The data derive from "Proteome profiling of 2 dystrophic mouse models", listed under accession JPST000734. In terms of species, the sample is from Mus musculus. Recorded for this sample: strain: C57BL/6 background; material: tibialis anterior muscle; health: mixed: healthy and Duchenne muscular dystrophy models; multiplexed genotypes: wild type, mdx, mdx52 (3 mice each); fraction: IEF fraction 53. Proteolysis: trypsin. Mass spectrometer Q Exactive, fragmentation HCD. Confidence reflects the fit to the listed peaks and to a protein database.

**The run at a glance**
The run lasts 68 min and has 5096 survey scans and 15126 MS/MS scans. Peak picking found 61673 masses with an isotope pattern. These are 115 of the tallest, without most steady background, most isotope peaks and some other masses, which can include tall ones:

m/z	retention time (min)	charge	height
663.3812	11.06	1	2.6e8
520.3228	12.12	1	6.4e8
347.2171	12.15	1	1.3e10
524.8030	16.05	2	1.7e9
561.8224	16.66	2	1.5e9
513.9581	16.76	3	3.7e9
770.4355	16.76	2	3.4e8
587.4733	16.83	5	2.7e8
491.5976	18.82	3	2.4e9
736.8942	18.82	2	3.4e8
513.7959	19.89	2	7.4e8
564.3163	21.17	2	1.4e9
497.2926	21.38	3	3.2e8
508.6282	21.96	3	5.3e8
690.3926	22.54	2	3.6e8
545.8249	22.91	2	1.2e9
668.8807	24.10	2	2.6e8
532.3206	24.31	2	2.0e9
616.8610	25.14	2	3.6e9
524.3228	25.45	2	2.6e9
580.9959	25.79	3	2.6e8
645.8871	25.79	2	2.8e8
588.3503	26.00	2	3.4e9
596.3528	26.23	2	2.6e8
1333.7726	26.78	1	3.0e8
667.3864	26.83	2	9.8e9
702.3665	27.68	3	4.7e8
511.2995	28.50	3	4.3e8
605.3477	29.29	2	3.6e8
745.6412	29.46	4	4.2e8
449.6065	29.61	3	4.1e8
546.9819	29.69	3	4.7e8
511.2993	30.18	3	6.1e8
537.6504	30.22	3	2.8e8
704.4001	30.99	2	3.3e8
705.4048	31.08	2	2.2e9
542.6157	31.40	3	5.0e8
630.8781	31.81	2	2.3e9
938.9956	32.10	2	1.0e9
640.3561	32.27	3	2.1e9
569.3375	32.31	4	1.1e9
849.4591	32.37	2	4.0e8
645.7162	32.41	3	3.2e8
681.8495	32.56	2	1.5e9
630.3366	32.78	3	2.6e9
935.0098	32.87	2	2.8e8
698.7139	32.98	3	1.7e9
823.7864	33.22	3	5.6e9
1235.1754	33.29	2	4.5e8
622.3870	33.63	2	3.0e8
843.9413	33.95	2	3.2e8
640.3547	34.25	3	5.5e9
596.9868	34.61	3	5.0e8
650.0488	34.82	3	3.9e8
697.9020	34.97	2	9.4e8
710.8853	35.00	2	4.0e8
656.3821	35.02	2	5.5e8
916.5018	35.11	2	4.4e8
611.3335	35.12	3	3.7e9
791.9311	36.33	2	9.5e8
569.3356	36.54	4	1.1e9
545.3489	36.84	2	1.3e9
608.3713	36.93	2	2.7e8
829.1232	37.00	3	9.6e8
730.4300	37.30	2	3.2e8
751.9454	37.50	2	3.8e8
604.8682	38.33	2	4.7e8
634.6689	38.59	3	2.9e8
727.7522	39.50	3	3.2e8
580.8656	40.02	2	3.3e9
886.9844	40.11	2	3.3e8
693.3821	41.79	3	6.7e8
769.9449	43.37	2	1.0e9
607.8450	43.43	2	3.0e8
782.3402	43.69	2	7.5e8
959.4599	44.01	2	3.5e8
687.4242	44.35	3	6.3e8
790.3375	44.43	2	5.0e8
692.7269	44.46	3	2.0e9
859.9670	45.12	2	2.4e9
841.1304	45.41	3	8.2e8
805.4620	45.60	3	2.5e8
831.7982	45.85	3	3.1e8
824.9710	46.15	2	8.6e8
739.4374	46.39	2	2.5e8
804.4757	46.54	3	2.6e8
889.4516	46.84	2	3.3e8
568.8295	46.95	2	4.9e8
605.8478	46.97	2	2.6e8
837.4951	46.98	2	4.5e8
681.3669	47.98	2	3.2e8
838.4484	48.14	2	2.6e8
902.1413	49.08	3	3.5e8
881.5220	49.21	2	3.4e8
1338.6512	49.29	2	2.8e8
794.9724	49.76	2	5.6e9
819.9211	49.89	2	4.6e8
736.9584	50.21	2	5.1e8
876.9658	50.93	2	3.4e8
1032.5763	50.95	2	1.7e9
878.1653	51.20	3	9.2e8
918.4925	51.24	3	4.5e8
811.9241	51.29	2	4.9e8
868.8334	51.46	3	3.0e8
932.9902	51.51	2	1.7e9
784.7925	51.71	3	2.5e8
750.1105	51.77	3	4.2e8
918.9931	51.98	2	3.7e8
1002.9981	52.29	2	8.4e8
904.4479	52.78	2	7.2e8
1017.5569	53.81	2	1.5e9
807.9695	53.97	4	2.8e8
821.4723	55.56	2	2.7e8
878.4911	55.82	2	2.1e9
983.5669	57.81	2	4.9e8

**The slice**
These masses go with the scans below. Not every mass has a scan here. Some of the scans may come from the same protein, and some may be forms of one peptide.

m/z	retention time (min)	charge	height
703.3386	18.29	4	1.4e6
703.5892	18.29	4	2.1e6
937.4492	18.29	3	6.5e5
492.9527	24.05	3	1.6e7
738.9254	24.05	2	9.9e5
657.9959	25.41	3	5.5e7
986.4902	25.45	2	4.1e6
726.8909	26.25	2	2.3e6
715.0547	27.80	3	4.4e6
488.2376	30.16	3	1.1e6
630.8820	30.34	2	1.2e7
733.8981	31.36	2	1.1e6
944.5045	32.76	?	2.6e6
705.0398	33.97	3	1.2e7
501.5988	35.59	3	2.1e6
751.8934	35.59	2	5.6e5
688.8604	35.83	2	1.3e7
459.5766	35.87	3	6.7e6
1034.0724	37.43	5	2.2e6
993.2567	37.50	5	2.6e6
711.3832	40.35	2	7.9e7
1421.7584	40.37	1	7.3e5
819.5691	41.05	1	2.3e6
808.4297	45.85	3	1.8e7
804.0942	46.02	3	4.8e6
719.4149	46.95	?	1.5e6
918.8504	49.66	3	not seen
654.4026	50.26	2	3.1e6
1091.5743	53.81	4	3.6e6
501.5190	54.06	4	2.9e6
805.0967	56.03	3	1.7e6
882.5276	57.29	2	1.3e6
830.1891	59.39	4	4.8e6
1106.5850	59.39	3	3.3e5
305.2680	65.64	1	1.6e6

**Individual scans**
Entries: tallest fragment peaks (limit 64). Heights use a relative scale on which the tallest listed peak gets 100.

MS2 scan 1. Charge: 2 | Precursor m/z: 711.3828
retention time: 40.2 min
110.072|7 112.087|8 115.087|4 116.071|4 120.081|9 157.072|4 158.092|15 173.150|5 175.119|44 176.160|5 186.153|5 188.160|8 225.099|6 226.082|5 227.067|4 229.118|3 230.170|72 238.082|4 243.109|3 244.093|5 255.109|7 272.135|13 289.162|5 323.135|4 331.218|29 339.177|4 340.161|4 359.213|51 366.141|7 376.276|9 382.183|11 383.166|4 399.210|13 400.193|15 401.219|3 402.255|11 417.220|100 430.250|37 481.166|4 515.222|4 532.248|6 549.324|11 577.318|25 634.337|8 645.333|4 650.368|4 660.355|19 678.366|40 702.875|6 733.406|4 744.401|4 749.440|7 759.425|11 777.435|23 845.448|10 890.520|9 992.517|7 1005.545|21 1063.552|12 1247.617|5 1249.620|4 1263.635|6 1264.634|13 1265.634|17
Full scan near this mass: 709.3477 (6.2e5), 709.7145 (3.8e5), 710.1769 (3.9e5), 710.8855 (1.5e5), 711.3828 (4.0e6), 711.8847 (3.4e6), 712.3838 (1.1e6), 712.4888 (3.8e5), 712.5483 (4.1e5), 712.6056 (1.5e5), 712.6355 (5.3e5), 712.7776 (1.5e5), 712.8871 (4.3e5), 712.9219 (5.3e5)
Annotated peaks: 112.087 [imm(R-17)], 120.081 [imm(F)], 158.092 [y1-17], 175.119 [y1], 229.118 [int(ID)], 230.170 [tag ion], 243.109 [int(QN)], 244.093 [int(DQ)], 272.135 [y2-17], 289.162 [y2], 331.218 [a1], 359.213 [b1], 399.210 [y3-18], 400.193 [y3-17], 402.255 [a2], 417.220 [y3], 430.250 [b2], 515.222 [y4-17], 532.248 [y4], 549.324 [a3], 577.318 [b3], 645.333 [y5], 650.368 [a4], 660.355 [b4-18], 678.366 [b4], 702.875 [parent-17^2+], 744.401 [y6], 749.440 [a5], 759.425 [b5-18], 777.435 [b5], 845.448 [y7], 890.520 [b6], 992.517 [y8], 1005.545 [b7], 1063.552 [y9]
Hits:
- [TMT6plex]-EAFTVIDQNR, 99%

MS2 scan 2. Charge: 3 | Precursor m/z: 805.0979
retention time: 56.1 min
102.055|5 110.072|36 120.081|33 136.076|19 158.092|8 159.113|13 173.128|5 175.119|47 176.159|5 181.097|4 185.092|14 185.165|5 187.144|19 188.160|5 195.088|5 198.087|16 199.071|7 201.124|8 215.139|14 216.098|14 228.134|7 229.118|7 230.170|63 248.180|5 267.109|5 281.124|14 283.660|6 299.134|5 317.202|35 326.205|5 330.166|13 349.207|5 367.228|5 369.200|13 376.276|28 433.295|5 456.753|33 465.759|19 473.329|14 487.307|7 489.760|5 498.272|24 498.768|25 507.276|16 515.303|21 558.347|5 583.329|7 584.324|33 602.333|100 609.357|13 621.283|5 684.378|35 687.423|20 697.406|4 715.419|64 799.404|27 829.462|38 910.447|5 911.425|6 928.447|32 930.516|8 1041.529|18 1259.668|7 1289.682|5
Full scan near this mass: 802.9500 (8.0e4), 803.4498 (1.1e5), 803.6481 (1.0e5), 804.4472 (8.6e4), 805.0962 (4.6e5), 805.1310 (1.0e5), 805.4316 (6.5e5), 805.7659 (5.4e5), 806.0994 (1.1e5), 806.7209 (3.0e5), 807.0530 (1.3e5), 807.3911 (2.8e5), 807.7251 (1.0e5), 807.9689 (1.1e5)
Annotated peaks: 102.055 [imm(E)], 110.072 [imm(H)], 158.092 [y1-17], 173.128 [int(SI-28)], 175.119 [y1], 187.144 [int(TL-28)], 195.088 [int(GH)], 198.087 [int(NT-18)], 201.124 [int(SI)], 215.139 [int(TL)], 216.098 [int(NT)], 228.134 [int(IN)], 229.118 [int(LD)], 230.170 [tag ion], 317.202 [b1], 330.166 [int(TLD)], 369.200 [y3], 487.307 [a3], 515.303 [b3], 583.329 [y5], 584.324 [b4-18], 602.333 [b4], 684.378 [y6], 687.423 [a5], 697.406 [b5-18], 715.419 [b5], 799.404 [y7], 829.462 [b6], 911.425 [y8-17], 928.447 [y8], 930.516 [b7], 1041.529 [y9], 1259.668 [b10]
Hits:
- [TMT6plex]-SPTSINTTLDILEDTTLGHR, 99%

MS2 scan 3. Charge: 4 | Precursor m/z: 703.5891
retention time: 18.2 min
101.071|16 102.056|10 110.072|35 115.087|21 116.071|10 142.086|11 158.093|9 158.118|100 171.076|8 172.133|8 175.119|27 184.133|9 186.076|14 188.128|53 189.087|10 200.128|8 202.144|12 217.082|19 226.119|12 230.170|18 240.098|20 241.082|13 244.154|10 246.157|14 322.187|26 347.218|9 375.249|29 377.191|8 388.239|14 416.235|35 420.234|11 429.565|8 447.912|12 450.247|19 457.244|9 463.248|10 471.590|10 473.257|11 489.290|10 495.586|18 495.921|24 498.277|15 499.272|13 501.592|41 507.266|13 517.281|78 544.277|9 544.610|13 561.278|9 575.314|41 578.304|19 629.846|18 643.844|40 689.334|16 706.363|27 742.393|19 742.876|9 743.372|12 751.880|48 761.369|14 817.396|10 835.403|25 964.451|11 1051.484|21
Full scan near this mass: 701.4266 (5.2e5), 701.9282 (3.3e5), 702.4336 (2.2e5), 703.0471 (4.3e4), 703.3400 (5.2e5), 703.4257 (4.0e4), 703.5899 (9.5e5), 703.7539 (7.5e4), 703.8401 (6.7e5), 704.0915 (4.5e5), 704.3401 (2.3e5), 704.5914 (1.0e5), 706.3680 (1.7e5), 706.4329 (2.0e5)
Annotated peaks: 101.071 [imm(Q)], 102.056 [imm(E)], 110.072 [imm(H)], 158.093 [y1-17], 175.119 [y1], 189.087 [int(TD-28)], 217.082 [int(TD)], 226.119 [int(PQ)], 230.170 [tag ion], 322.187 [y2], 388.239 [a2], 416.235 [b2], 429.565 [b10^3+], 450.247 [y3], 463.248 [b11^3+], 489.290 [a3], 498.277 [b7^2+], 499.272 [b3-18], 501.592 [b12^3+], 517.281 [b3], 544.277 [b13^3+], 544.610 [b13^3+ isotope], 561.278 [y4-17], 575.314 [b9^2+], 578.304 [y4], 643.844 [b10^2+], 689.334 [y5-17], 706.363 [y5], 742.393 [b5], 742.876 [b12-18^2+], 743.372 [b12-17^2+], 751.880 [b12^2+], 817.396 [y6-18], 835.403 [y6], 964.451 [y7], 1051.484 [y8]
Hits:
- [TMT6plex]-GETPQPRPGHTDQESEEQQQFR with an M+1 precursor, 99%

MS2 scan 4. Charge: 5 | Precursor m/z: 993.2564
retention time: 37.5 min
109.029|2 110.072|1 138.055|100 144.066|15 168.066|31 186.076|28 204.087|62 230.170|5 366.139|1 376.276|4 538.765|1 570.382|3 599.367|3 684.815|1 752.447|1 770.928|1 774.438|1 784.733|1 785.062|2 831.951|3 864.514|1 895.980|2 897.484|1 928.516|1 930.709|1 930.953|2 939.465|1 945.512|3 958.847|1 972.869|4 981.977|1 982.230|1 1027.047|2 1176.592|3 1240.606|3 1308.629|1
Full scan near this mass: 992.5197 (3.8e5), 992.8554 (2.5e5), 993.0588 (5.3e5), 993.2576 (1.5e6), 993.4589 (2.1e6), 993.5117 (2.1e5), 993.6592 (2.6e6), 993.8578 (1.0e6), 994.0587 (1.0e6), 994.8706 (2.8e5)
Annotated peaks: none
Hits: not identified

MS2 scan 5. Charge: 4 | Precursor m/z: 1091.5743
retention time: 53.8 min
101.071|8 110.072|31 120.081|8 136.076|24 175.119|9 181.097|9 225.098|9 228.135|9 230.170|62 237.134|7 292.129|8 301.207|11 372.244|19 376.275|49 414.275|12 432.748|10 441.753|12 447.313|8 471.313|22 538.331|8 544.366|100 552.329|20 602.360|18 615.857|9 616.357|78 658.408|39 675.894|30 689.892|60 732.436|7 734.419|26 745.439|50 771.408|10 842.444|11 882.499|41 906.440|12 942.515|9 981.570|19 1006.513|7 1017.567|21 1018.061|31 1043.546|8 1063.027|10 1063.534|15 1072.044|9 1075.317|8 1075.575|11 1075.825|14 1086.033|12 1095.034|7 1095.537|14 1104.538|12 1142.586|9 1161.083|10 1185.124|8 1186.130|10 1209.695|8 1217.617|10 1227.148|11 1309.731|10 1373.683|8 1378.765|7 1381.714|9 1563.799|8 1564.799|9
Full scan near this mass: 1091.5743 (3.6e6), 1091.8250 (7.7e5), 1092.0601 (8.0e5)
Annotated peaks: 101.071 [imm(Q)], 110.072 [imm(H)], 136.076 [imm(Y)], 228.135 [int(GGI)], 230.170 [tag ion], 376.275 [y1], 432.748 [y6-18^2+], 441.753 [y6^2+], 447.313 [y2], 544.366 [y3], 658.408 [y4], 745.439 [y5], 771.408 [b5-64], 842.444 [b6-64], 882.499 [y6], 906.440 [b6], 981.570 [y7], 1095.034 [b19-18^2+], 1095.537 [b19-18^2+ isotope], 1309.731 [y11]
Hits:
- [TMT6plex]-M[Oxidation]TVEEAVAEGVIDRDTASSILTYQVQTGGIVHSNPAK[TMT6plex] with an M+2 precursor, 90%

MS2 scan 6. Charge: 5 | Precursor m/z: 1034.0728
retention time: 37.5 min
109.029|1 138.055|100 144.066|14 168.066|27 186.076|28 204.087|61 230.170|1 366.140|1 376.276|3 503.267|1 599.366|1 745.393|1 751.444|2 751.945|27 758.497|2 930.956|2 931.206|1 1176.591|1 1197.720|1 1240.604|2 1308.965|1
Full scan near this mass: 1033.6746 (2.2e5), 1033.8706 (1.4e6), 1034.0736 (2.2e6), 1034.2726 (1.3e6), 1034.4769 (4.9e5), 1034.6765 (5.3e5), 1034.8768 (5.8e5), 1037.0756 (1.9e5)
Annotated peaks: none
Hits: no peptide assigned

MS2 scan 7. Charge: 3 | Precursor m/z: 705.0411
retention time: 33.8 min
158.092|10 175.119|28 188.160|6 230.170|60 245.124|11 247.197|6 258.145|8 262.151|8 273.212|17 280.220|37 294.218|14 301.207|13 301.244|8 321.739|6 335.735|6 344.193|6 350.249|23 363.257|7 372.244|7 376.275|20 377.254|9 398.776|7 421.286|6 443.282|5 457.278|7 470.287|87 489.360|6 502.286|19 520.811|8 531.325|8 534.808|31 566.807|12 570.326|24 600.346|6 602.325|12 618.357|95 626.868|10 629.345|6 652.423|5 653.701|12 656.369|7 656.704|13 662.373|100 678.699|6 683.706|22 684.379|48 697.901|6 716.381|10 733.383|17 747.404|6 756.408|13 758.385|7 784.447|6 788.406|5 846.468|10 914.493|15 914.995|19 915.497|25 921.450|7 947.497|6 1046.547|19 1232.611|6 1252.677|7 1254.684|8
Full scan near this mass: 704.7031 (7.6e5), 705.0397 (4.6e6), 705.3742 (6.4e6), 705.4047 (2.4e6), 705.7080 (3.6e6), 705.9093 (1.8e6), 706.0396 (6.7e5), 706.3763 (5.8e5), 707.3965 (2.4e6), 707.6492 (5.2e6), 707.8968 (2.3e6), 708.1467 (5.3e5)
Annotated peaks: 158.092 [y1-17], 175.119 [y1], 230.170 [tag ion], 245.124 [y2-17], 258.145 [int(SGL)], 262.151 [y2], 294.218 [b1^2+], 344.193 [y3-17], 457.278 [y4-17], 531.325 [y5], 600.346 [y6-18], 618.357 [y6], 683.706 [parent-64^3+], 733.383 [y7], 846.468 [y8], 1046.547 [y10], 1232.611 [y12]
Hits:
- [TMT6plex]-K[TMT6plex]M[Oxidation]M[Oxidation]ADEALDSGLVSR, 99%
Looks chimeric with: [TMT6plex]-AAQEEYIK[TMT6plex], 2+, precursor 705.41. Ions: 372.244 [b2], 376.275 [y1], 489.360 [y2], 629.345 [b4], 652.423 [y3], 758.385 [b5], 921.450 [b6]

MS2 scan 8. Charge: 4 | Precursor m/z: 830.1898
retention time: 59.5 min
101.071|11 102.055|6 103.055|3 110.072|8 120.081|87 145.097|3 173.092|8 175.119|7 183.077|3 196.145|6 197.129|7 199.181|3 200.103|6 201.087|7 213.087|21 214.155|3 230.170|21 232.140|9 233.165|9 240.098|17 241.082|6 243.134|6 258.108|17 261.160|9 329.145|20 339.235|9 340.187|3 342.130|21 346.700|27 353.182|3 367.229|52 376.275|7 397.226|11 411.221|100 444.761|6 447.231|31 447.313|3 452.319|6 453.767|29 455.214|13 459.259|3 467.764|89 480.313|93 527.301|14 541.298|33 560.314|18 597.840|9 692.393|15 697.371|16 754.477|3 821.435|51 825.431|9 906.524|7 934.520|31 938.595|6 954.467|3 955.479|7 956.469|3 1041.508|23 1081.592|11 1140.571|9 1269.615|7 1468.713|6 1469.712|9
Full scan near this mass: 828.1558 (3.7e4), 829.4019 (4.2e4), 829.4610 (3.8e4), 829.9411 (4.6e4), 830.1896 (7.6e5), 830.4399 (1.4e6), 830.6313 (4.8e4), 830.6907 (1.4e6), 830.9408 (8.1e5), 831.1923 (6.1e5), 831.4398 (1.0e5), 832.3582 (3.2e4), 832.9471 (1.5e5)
Annotated peaks: 101.071 [imm(Q)], 102.055 [imm(E)], 110.072 [imm(H)], 120.081 [imm(F)], 145.097 [int(TA-28)], 173.092 [int(TA)], 175.119 [y1], 183.077 [int(AE-18)], 200.103 [int(AQ)], 201.087 [int(AE)], 213.087 [int(PD)], 230.170 [tag ion], 232.140 [y2], 233.165 [int(IF-28)], 240.098 [int(EQ-18)], 243.134 [int(EI)], 258.108 [int(EQ)], 261.160 [int(IF)], 329.145 [int(AEQ)], 339.235 [a1], 340.187 [y6-18^2+], 342.130 [int(PDE)], 346.700 [b4^2+], 367.229 [b1], 411.221 [b5^2+], 447.231 [y4], 452.319 [a2], 455.214 [int(IPDE)], 467.764 [b6^2+], 480.313 [b2], 541.298 [b7^2+], 560.314 [y5], 597.840 [b8^2+], 692.393 [b4], 697.371 [y6], 821.435 [b5], 825.431 [y7], 906.524 [a6], 934.520 [b6], 954.467 [y8], 955.479 [y17^2+], 1041.508 [y9], 1081.592 [b7], 1140.571 [y10], 1269.615 [y11], 1468.713 [y13], 1469.712 [y13 isotope]
Hits:
- [TMT6plex]-HIPDEIFLLTAEQIAQEVSEQHLSQGR, 99%

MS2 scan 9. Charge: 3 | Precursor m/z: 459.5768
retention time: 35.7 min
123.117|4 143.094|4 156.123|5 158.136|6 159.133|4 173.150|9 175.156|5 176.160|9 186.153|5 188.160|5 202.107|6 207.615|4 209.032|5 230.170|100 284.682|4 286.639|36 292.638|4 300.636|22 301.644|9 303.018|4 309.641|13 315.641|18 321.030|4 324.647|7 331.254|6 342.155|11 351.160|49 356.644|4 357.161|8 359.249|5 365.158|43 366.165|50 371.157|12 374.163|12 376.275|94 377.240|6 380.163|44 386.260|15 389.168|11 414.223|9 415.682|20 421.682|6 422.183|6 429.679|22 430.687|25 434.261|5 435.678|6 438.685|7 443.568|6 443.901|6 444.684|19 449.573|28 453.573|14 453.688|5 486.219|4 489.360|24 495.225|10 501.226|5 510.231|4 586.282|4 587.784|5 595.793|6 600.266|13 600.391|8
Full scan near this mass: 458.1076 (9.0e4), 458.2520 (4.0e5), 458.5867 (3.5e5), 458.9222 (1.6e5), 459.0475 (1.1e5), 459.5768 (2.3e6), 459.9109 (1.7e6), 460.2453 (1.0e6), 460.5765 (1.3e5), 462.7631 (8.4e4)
Annotated peaks: 230.170 [tag ion], 359.249 [y1-17], 376.275 [y1], 377.240 [b1], 453.573 [parent-18^3+], 489.360 [y2], 600.391 [y3-18]
Hits:
- [TMT6plex]-FSQEEIK[TMT6plex] with a calcium ion in place of two protons (+37.947 Da); the site is not settled, 90%

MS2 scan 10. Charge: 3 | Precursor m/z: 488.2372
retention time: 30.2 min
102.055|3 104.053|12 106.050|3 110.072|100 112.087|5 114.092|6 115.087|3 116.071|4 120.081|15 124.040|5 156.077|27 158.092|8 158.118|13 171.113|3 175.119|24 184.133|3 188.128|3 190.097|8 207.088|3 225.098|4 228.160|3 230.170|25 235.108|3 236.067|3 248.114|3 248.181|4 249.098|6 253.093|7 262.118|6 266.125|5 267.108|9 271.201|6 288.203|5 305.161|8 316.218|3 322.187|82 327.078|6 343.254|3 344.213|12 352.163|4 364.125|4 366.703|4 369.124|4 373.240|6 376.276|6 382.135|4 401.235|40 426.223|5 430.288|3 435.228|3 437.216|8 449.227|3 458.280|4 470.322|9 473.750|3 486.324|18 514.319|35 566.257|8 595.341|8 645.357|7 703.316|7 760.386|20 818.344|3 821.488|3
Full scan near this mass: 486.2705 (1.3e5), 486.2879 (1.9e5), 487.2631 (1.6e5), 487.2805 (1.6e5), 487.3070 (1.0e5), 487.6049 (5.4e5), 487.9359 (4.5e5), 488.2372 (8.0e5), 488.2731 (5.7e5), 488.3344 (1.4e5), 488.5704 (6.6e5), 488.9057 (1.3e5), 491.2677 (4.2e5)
Annotated peaks: 102.055 [imm(E)], 104.053 [imm(M)], 110.072 [imm(H)], 112.087 [imm(R-17)], 120.081 [imm(F)], 158.092 [y1-17], 171.113 [int(GL)], 175.119 [y1], 225.098 [int(DH-28)], 230.170 [tag ion], 249.098 [int(HE-18)], 253.093 [int(DH)], 267.108 [int(HE)], 305.161 [y2-17], 316.218 [a1], 322.187 [y2], 344.213 [b1], 352.163 [y5^2+], 364.125 [int(DHE-18)], 373.240 [a2], 382.135 [int(DHE)], 401.235 [b2], 437.216 [y3], 449.227 [b6^2+], 486.324 [a3], 514.319 [b3], 566.257 [y4], 645.357 [b4], 703.316 [y5], 760.386 [b5], 818.344 [y6]
Hits:
- [TMT6plex]-NGLMDHEDFR, 99%

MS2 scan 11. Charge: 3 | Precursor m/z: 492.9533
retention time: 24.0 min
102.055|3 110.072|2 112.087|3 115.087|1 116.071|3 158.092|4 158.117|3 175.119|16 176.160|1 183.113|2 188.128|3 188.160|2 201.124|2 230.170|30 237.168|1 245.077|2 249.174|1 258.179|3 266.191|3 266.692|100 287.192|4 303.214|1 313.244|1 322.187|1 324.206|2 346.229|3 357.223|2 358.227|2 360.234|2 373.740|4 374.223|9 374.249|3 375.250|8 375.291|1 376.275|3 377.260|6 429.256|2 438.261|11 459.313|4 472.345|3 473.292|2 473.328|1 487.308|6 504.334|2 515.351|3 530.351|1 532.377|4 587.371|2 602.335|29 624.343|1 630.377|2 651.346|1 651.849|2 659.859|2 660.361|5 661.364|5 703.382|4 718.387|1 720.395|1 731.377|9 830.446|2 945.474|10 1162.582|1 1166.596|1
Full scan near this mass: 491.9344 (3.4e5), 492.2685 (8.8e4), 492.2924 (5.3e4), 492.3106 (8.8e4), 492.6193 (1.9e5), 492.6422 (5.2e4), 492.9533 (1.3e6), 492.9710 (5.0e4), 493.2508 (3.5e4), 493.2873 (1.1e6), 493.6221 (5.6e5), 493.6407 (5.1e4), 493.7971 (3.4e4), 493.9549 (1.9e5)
Annotated peaks: 102.055 [imm(E)], 112.087 [imm(R-17)], 158.092 [y1-17], 175.119 [y1], 183.113 [int(SI-18)], 201.124 [int(SI)], 230.170 [tag ion], 245.077 [int(DE)], 258.179 [y2-17^2+], 266.692 [y2^2+], 287.192 [b1], 324.206 [y3^2+], 346.229 [a2], 373.740 [y4^2+], 374.223 [b2], 429.256 [y5-18^2+], 438.261 [y5^2+], 459.313 [a3], 473.292 [int(DK[TMT6plex])], 487.308 [b3], 515.351 [y2-17], 532.377 [y2], 602.335 [b4], 630.377 [y3-17], 703.382 [a5], 731.377 [b5], 830.446 [b6], 945.474 [b7]
Hits:
- [TMT6plex]-GSIDEVDK[TMT6plex]R, 99%

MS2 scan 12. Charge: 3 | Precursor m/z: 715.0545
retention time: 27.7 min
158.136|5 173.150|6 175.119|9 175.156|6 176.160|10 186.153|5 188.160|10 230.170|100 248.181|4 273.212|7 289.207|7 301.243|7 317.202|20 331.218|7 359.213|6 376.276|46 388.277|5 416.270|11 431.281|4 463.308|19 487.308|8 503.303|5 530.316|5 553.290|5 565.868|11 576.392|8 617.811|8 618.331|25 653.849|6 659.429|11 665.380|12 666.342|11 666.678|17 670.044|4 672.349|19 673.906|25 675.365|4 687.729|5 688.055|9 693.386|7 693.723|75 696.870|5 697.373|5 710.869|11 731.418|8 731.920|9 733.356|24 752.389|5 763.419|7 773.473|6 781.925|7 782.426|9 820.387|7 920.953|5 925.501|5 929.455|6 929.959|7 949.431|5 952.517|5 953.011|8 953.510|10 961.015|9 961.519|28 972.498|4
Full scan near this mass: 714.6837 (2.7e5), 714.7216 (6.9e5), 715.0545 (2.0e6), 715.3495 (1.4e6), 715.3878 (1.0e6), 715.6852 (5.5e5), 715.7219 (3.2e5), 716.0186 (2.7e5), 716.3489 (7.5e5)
Annotated peaks: 230.170 [tag ion], 289.207 [a1], 317.202 [b1], 376.276 [y1], 388.277 [a2], 416.270 [b2], 463.308 [y2], 503.303 [b3], 576.392 [y3], 618.331 [b4], 653.849 [b8^2+], 659.429 [y4-64], 693.723 [parent-64^3+], 710.869 [b9^2+], 731.418 [y9-64^2+], 731.920 [y9-64^2+ isotope], 733.356 [b5], 763.419 [y9^2+], 773.473 [y5-64], 820.387 [b6], 949.431 [b7]
Hits:
- [TMT6plex]-SVSDDSEK[TMT6plex]NM[Oxidation]ISK[TMT6plex], 99%

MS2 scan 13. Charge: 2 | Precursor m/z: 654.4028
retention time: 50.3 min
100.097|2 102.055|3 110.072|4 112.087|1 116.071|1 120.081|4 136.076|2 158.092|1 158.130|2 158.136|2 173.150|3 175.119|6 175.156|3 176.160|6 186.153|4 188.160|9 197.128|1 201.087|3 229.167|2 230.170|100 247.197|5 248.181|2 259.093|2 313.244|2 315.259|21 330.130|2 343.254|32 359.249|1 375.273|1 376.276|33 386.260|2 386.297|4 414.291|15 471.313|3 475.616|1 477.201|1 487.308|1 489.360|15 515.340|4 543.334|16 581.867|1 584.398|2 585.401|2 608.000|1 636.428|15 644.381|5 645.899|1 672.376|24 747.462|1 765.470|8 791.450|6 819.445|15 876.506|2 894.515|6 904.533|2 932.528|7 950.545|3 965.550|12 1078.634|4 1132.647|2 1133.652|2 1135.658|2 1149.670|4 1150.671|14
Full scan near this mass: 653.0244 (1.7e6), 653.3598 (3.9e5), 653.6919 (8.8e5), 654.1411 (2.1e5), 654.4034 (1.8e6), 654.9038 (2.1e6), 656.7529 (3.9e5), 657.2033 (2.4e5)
Annotated peaks: 102.055 [imm(E)], 120.081 [imm(F)], 201.087 [int(AE)], 230.170 [tag ion], 259.093 [int(EE)], 315.259 [a1], 330.130 [int(AEE)], 343.254 [b1], 359.249 [y1-17], 376.276 [y1], 386.297 [a2], 414.291 [b2], 477.201 [int(AEEF)], 489.360 [y2], 515.340 [a3], 543.334 [b3], 636.428 [y3], 644.381 [a4], 672.376 [b4], 747.462 [y4-18], 765.470 [y4], 791.450 [a5], 819.445 [b5], 876.506 [y5-18], 894.515 [y5], 904.533 [a6], 932.528 [b6], 965.550 [y6]
Hits:
- [TMT6plex]-LAEEFLK[TMT6plex], 99%

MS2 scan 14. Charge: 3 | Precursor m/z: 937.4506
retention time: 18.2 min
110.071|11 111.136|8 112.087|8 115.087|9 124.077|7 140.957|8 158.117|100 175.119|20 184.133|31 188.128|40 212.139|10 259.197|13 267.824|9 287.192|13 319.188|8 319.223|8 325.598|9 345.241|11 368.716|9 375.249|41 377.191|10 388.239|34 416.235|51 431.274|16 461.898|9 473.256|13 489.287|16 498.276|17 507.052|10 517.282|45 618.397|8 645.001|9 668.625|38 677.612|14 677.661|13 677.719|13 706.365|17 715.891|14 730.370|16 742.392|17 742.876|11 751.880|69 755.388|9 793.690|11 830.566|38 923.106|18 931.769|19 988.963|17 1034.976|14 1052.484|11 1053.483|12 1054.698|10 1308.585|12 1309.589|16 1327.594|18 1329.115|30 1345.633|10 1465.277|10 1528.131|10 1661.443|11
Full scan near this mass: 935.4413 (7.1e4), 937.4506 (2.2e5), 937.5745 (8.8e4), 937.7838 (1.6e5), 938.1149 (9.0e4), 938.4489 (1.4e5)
Annotated peaks: 110.071 [imm(H)], 112.087 [imm(R-17)], 175.119 [y1], 259.197 [a1], 287.192 [b1], 388.239 [a2], 416.235 [b2], 489.287 [a3], 498.276 [b7^2+], 517.282 [b3], 706.365 [y5], 742.392 [b5], 742.876 [b12-18^2+], 751.880 [b12^2+], 931.769 [parent-17^3+], 1034.976 [y17^2+], 1308.585 [y10], 1309.589 [y10 isotope]
Hits:
- [TMT6plex]-GETPQPRPGHTDQESEEQQQFR, 90%

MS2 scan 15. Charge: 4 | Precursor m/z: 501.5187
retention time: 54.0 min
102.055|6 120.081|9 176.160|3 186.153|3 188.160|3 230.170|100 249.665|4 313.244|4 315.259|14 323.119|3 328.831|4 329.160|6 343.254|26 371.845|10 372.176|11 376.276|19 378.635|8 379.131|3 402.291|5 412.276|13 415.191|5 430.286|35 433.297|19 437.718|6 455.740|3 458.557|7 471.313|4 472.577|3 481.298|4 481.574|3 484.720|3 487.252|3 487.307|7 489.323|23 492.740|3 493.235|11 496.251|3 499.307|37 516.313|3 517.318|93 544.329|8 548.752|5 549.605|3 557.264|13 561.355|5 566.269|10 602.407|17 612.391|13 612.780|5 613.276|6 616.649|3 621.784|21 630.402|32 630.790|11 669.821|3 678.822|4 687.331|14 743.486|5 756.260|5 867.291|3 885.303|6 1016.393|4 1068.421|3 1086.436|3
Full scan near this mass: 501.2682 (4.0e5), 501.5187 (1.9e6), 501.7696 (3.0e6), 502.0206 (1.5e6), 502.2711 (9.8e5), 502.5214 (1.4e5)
Annotated peaks: 102.055 [imm(E)], 120.081 [imm(F)], 230.170 [tag ion], 315.259 [a1], 343.254 [b1], 376.276 [y1], 402.291 [a2], 412.276 [b2-18], 430.286 [b2], 433.297 [y2], 489.323 [a3], 499.307 [b3-18], 517.318 [b3], 544.329 [y3-17], 557.264 [y7-18^2+], 561.355 [y3], 566.269 [y7^2+], 602.407 [a4], 612.391 [b4-18], 621.784 [y8-18^2+], 630.402 [b4], 630.790 [y8^2+], 678.822 [y9-17^2+], 687.331 [y9^2+], 743.486 [b5]
Hits:
- [TMT6plex]-ISSLLEEQFQQGK[TMT6plex] + a calcium ion in place of two protons (+37.947 Da) (site open), 90%

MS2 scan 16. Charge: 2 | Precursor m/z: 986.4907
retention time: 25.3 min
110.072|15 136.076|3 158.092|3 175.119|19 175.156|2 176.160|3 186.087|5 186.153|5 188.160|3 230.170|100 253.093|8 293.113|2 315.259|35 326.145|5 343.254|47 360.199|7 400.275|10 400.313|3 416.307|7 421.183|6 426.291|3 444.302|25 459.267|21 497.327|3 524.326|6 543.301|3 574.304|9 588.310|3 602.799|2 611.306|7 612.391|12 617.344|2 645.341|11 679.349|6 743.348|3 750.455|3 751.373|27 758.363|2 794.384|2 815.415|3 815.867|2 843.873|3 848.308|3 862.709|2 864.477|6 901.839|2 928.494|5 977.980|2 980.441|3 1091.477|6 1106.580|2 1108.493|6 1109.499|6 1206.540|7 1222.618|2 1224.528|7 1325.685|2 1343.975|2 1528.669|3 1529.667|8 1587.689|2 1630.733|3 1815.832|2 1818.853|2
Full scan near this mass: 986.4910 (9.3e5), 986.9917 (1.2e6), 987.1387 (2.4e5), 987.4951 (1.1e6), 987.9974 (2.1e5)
Annotated peaks: 110.072 [imm(H)], 136.076 [imm(Y)], 158.092 [y1-17], 175.119 [y1], 186.087 [int(GQ)], 230.170 [tag ion], 253.093 [int(HD)], 293.113 [int(YE)], 315.259 [a1], 343.254 [b1], 360.199 [y3], 416.307 [a2], 421.183 [int(PAHD)], 426.291 [b2-18], 444.302 [b2], 459.267 [y4], 588.310 [y5], 602.799 [b9-17^2+], 611.306 [b9^2+], 612.391 [b4], 751.373 [y6], 864.477 [b6], 977.980 [parent-17^2+], 980.441 [y8], 1091.477 [y9-17], 1106.580 [b8], 1108.493 [y9], 1109.499 [y9 isotope], 1528.669 [y13]
Hits:
- [TMT6plex]-ITPAHDQNDYEVGQR, 99%

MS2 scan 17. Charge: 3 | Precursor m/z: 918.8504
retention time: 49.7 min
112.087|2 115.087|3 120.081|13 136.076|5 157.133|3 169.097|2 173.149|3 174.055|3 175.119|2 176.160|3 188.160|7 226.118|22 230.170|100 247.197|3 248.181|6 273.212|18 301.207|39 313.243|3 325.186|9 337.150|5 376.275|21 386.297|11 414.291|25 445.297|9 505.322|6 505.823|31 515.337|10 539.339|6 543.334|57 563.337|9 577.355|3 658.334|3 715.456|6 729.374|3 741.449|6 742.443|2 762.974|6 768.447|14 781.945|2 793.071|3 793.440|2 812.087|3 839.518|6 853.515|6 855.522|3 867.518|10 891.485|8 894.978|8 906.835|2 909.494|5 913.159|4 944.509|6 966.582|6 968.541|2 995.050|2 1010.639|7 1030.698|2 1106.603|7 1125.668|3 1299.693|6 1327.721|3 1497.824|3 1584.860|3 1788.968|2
Annotated peaks: 120.081 [imm(F)], 136.076 [imm(Y)], 226.118 [int(PQ)], 230.170 [tag ion], 273.212 [a1], 301.207 [b1], 325.186 [int(PQV)], 376.275 [y1], 386.297 [a2], 414.291 [b2], 505.823 [y4^2+], 515.337 [a3], 539.339 [y2], 543.334 [b3], 563.337 [y5^2+], 768.447 [b5], 839.518 [a6], 867.518 [b6], 894.978 [y12^2+], 944.509 [y13^2+], 966.582 [b7], 1010.639 [y4], 1106.603 [y16^2+], 1125.668 [y5], 1327.721 [y7], 1497.824 [y9], 1584.860 [y10], 1788.968 [y12]
Hits:
- [TMT6plex]-AIEPQVVGFSGLSDDK[TMT6plex]NYK[TMT6plex], 99%

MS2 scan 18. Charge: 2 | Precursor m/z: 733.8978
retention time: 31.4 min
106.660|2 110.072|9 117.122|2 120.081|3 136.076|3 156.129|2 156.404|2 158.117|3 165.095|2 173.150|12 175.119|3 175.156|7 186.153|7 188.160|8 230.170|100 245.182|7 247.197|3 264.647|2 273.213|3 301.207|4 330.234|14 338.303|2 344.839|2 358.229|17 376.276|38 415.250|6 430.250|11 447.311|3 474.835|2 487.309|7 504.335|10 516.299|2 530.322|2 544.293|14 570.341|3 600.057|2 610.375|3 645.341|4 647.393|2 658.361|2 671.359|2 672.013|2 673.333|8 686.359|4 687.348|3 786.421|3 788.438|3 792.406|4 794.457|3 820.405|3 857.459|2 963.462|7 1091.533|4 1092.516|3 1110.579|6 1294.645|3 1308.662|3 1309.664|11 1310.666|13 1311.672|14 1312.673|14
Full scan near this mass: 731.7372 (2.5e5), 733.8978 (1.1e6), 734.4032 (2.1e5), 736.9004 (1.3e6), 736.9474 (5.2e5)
Annotated peaks: 120.081 [imm(F)], 230.170 [tag ion], 330.234 [a1], 358.229 [b1], 376.276 [y1], 415.250 [b2], 487.309 [y2-17], 504.335 [y2], 516.299 [a3], 544.293 [b3], 645.341 [a4], 647.393 [y3], 673.333 [b4], 792.406 [a5], 794.457 [y4], 820.405 [b5], 963.462 [b6]
Hits:
- [TMT6plex]-QGEEFE[Methyl]QK[TMT6plex], 90%

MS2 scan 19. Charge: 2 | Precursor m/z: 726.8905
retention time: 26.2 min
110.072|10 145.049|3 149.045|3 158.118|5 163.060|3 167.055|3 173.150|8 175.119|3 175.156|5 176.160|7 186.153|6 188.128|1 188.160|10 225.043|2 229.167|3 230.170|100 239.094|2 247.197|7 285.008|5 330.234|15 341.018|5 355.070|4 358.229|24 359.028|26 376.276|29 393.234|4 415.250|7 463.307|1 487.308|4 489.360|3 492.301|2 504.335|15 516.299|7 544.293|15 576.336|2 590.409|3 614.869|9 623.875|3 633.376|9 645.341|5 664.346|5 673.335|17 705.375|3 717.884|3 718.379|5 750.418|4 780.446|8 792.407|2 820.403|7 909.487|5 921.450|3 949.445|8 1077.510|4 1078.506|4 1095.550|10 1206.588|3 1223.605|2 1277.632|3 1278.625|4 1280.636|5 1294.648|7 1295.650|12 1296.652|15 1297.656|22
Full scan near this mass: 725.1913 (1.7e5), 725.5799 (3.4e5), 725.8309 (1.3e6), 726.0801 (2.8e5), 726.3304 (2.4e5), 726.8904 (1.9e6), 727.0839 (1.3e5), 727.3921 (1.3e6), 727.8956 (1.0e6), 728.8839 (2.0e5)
Relative to scan 18, the neutral mass is about 14.01 Da lighter. The peaks in common include that scan's b1, b2, b3, b4, b5, y1 and y2. Moved by the same mass: scan 18's b6 to 949.445, y3 to 633.376, y4 to 780.446.
Annotated peaks: 230.170 [tag ion], 330.234 [a1], 358.229 [b1], 376.276 [y1], 415.250 [b2], 487.308 [y2-17], 504.335 [y2], 516.299 [a3], 544.293 [b3], 633.376 [y3], 645.341 [a4], 673.335 [b4], 717.884 [parent-18^2+], 718.379 [parent-17^2+], 780.446 [y4], 792.407 [a5], 820.403 [b5], 909.487 [y5], 921.450 [a6], 949.445 [b6], 1077.510 [b7], 1078.506 [b7 isotope], 1095.550 [y7]
Hits:
- [TMT6plex]-QGEEFEQK[TMT6plex], 99%

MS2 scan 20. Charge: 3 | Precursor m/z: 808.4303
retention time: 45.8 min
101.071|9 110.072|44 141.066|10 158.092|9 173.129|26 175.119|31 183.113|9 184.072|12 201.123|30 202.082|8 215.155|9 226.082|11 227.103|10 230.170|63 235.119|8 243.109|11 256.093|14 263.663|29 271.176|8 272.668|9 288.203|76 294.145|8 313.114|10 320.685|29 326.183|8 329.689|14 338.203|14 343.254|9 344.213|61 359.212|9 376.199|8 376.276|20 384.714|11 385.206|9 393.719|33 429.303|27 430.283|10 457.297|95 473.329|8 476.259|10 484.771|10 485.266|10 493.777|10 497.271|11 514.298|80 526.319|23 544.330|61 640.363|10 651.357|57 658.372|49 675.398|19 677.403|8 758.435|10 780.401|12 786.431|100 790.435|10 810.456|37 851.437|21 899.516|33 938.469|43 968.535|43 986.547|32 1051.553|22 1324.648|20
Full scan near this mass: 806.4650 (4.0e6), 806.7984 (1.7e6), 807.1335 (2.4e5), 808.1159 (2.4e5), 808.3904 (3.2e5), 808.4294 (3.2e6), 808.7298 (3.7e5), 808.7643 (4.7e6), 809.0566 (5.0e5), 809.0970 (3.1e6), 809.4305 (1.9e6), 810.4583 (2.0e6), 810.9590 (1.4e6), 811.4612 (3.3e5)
Annotated peaks: 101.071 [imm(Q)], 110.072 [imm(H)], 158.092 [y1-17], 173.129 [int(IS-28)], 175.119 [y1], 183.113 [int(IS-18)], 184.072 [int(SN-18)], 201.123 [int(IS)], 202.082 [int(SN)], 227.103 [int(PE)], 230.170 [tag ion], 235.119 [int(HP)], 243.109 [int(NQ)], 271.176 [y2-17], 288.203 [y2], 326.183 [y5^2+], 344.213 [b1], 429.303 [a2], 457.297 [b2], 497.271 [y4-17], 514.298 [y4], 526.319 [b3-18], 544.330 [b3], 640.363 [b4-18], 651.357 [y5], 658.372 [b4], 758.435 [a5], 780.401 [y6], 786.431 [b5], 851.437 [y7], 899.516 [b6], 938.469 [y8], 968.535 [b7-18], 986.547 [b7], 1051.553 [y9], 1324.648 [y12]
Hits:
- [TMT6plex]-NISNQLSIGTDISAEHPELR, 99%

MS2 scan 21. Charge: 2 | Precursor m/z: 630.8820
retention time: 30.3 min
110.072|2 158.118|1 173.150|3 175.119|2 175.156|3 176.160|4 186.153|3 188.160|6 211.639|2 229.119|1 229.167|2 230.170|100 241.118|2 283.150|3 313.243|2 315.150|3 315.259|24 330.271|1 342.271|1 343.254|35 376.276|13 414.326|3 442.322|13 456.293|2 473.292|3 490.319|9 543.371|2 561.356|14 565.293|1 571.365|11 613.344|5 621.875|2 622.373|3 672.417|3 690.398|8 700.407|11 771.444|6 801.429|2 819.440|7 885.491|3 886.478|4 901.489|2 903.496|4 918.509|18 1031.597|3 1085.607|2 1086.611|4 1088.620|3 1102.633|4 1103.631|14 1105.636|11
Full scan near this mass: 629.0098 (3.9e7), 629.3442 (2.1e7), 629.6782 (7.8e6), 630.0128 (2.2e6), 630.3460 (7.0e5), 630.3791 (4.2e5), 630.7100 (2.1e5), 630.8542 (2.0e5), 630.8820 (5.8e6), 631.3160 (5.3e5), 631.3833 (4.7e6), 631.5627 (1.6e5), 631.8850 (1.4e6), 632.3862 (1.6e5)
Annotated peaks: 229.119 [int(VE)], 230.170 [tag ion], 315.259 [a1], 343.254 [b1], 376.276 [y1], 414.326 [a2], 442.322 [b2], 473.292 [y2-17], 490.319 [y2], 543.371 [a3], 561.356 [y3], 571.365 [b3], 621.875 [parent-18^2+], 622.373 [parent-17^2+], 672.417 [a4], 690.398 [y4], 700.407 [b4], 771.444 [b5], 801.429 [y5-18], 819.440 [y5], 885.491 [b6], 901.489 [y6-17], 918.509 [y6]
Hits:
- [TMT6plex]-IVEEANK[TMT6plex], 99%

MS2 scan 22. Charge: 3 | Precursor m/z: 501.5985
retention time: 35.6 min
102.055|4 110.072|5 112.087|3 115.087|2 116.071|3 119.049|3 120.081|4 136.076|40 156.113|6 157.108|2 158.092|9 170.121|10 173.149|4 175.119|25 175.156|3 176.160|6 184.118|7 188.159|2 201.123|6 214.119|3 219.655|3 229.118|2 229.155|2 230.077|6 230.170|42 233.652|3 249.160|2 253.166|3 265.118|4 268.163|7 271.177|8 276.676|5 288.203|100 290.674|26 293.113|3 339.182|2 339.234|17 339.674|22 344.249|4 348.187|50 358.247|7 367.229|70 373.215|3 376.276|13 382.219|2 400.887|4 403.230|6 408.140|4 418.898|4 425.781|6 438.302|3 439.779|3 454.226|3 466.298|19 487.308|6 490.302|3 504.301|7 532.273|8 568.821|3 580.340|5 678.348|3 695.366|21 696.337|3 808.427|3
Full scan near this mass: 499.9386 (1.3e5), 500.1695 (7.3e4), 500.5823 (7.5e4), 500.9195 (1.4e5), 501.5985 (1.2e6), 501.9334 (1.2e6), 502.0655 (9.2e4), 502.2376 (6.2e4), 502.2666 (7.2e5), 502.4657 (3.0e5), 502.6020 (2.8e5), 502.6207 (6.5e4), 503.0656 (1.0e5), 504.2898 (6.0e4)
Annotated peaks: 102.055 [imm(E)], 110.072 [imm(H)], 112.087 [imm(R-17)], 136.076 [imm(Y)], 157.108 [y1-18], 158.092 [y1-17], 175.119 [y1], 184.118 [b1^2+], 201.123 [int(DL-28)], 214.119 [int(VN)], 229.118 [int(DL)], 230.077 [int(ND)], 230.170 [tag ion], 233.652 [b2^2+], 265.118 [int(YE-28)], 271.177 [y2-17], 288.203 [y2], 290.674 [b3^2+], 293.113 [int(YE)], 339.182 [b4-18^2+], 339.234 [a1], 339.674 [b4-17^2+], 348.187 [b4^2+], 367.229 [b1], 403.230 [y3], 408.140 [int(YED)], 438.302 [a2], 466.298 [b2], 532.273 [y4], 580.340 [b3], 695.366 [b4], 808.427 [y6]
Hits:
- [TMT6plex]-HVNDLYEDLR, 99%

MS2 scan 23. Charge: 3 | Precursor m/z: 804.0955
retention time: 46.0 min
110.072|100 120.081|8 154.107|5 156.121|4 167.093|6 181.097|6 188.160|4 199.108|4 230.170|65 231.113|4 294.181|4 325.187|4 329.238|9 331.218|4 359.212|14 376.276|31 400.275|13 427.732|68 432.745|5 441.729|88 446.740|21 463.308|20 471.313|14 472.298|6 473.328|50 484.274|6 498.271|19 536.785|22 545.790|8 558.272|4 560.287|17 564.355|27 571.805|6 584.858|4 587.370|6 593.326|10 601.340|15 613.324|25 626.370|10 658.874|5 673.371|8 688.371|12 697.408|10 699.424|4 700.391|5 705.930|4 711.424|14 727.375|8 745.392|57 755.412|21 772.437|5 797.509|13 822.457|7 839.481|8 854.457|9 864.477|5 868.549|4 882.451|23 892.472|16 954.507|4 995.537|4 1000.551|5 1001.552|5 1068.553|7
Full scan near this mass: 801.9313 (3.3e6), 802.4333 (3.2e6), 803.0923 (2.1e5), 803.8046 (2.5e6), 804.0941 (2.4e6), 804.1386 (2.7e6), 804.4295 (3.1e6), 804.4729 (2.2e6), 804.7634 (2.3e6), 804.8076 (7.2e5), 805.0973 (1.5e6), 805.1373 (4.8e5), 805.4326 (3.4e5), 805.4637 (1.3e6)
Annotated peaks: 110.072 [imm(H)], 120.081 [imm(F)], 230.170 [tag ion], 331.218 [a1], 359.212 [b1], 376.276 [y1], 441.729 [b6^2+], 463.308 [y2], 472.298 [b2], 498.271 [b7^2+], 564.355 [y3], 571.805 [b8^2+], 601.340 [b3], 613.324 [b9-18^2+], 688.371 [b4], 711.424 [y4], 727.375 [b5-18], 745.392 [b5], 822.457 [y5-17], 839.481 [y5], 854.457 [a6], 882.451 [b6], 954.507 [y6], 995.537 [b7], 1068.553 [y7]
Hits:
- [TMT6plex]-EIESGHIFTVNDQFTSK[TMT6plex], 99%

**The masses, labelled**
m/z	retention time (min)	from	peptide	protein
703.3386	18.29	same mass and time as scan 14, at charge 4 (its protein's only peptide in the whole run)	[TMT6plex]-GETPQPRPGHTDQESEEQQQFR	Capn3 (rests on one peptide)
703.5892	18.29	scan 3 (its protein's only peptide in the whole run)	[TMT6plex]-GETPQPRPGHTDQESEEQQQFR with an M+1 precursor	Capn3 (rests on one peptide)
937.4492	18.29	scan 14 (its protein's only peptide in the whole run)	[TMT6plex]-GETPQPRPGHTDQESEEQQQFR	Capn3 (rests on one peptide)
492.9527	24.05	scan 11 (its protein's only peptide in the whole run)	[TMT6plex]-GSIDEVDK[TMT6plex]R	Psmd13 (rests on one peptide)
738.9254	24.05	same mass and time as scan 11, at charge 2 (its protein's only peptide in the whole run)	[TMT6plex]-GSIDEVDK[TMT6plex]R	Psmd13 (rests on one peptide)
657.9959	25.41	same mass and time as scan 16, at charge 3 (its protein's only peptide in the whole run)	[TMT6plex]-ITPAHDQNDYEVGQR	Vars1 (rests on one peptide)
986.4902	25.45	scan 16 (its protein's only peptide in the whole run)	[TMT6plex]-ITPAHDQNDYEVGQR	Vars1 (rests on one peptide)
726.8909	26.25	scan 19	[TMT6plex]-QGEEFEQK[TMT6plex]	Ak1
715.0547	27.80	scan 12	[TMT6plex]-SVSDDSEK[TMT6plex]NM[Oxidation]ISK[TMT6plex]	Cul3
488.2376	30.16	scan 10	[TMT6plex]-NGLMDHEDFR	Actn2
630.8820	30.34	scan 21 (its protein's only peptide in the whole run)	[TMT6plex]-IVEEANK[TMT6plex]	Hmox2 (rests on one peptide)
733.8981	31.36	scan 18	[TMT6plex]-QGEEFE[Methyl]QK[TMT6plex]	Ak1
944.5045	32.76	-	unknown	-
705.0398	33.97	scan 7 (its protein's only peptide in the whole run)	[TMT6plex]-K[TMT6plex]M[Oxidation]M[Oxidation]ADEALDSGLVSR	Ech1 (rests on one peptide)
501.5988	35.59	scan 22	[TMT6plex]-HVNDLYEDLR	Dst
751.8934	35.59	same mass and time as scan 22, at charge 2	[TMT6plex]-HVNDLYEDLR	Dst
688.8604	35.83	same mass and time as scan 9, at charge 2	[TMT6plex]-FSQEEIK[TMT6plex] with a calcium ion in place of two protons (+37.947 Da); the site is not settled	Myl11 (or a close relative)
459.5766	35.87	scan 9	[TMT6plex]-FSQEEIK[TMT6plex] with a calcium ion in place of two protons (+37.947 Da); the site is not settled	Myl11 (or a close relative)
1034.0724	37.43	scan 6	unknown	-
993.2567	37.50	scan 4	unknown	-
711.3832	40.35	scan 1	[TMT6plex]-EAFTVIDQNR	Myl11
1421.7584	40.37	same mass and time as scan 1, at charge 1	[TMT6plex]-EAFTVIDQNR	Myl11
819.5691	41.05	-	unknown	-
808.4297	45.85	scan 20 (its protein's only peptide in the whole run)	[TMT6plex]-NISNQLSIGTDISAEHPELR	Scrn2 (rests on one peptide)
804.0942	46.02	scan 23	[TMT6plex]-EIESGHIFTVNDQFTSK[TMT6plex]	Cul3
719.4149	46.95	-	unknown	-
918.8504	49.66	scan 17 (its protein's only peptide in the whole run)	[TMT6plex]-AIEPQVVGFSGLSDDK[TMT6plex]NYK[TMT6plex]	Bag5 (rests on one peptide)
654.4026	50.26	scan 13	[TMT6plex]-LAEEFLK[TMT6plex]	Dst
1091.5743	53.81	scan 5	[TMT6plex]-M[Oxidation]TVEEAVAEGVIDRDTASSILTYQVQTGGIVHSNPAK[TMT6plex] with an M+2 precursor	Dst
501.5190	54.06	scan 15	[TMT6plex]-ISSLLEEQFQQGK[TMT6plex] + a calcium ion in place of two protons (+37.947 Da) (site open)	Rps8
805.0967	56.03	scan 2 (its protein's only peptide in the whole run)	[TMT6plex]-SPTSINTTLDILEDTTLGHR	Scn7a (rests on one peptide)
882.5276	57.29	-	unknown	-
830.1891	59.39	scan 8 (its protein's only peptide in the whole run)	[TMT6plex]-HIPDEIFLLTAEQIAQEVSEQHLSQGR	Me3 (rests on one peptide)
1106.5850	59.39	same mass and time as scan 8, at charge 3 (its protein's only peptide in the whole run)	[TMT6plex]-HIPDEIFLLTAEQIAQEVSEQHLSQGR	Me3 (rests on one peptide)
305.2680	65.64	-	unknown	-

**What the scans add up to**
- Scans 1 and 9: 2 peptides of Myosin regulatory light chain 11 (Myl11, P97457). These scans cover residues 32-41 and 131-137 of its 169 residues. 1 of the peptides could also come from a close relative.
- Scans 5, 13 and 22: 3 peptides of Dystonin (Dst, Q91ZU6). These scans cover residues 55-64, 1792-1828 and 3381-3387 of its 7393 residues.
- Scans 12 and 23: 2 peptides of Cullin-3 (Cul3, Q9JLV5). These scans cover residues 445-457 and 652-668 of its 768 residues.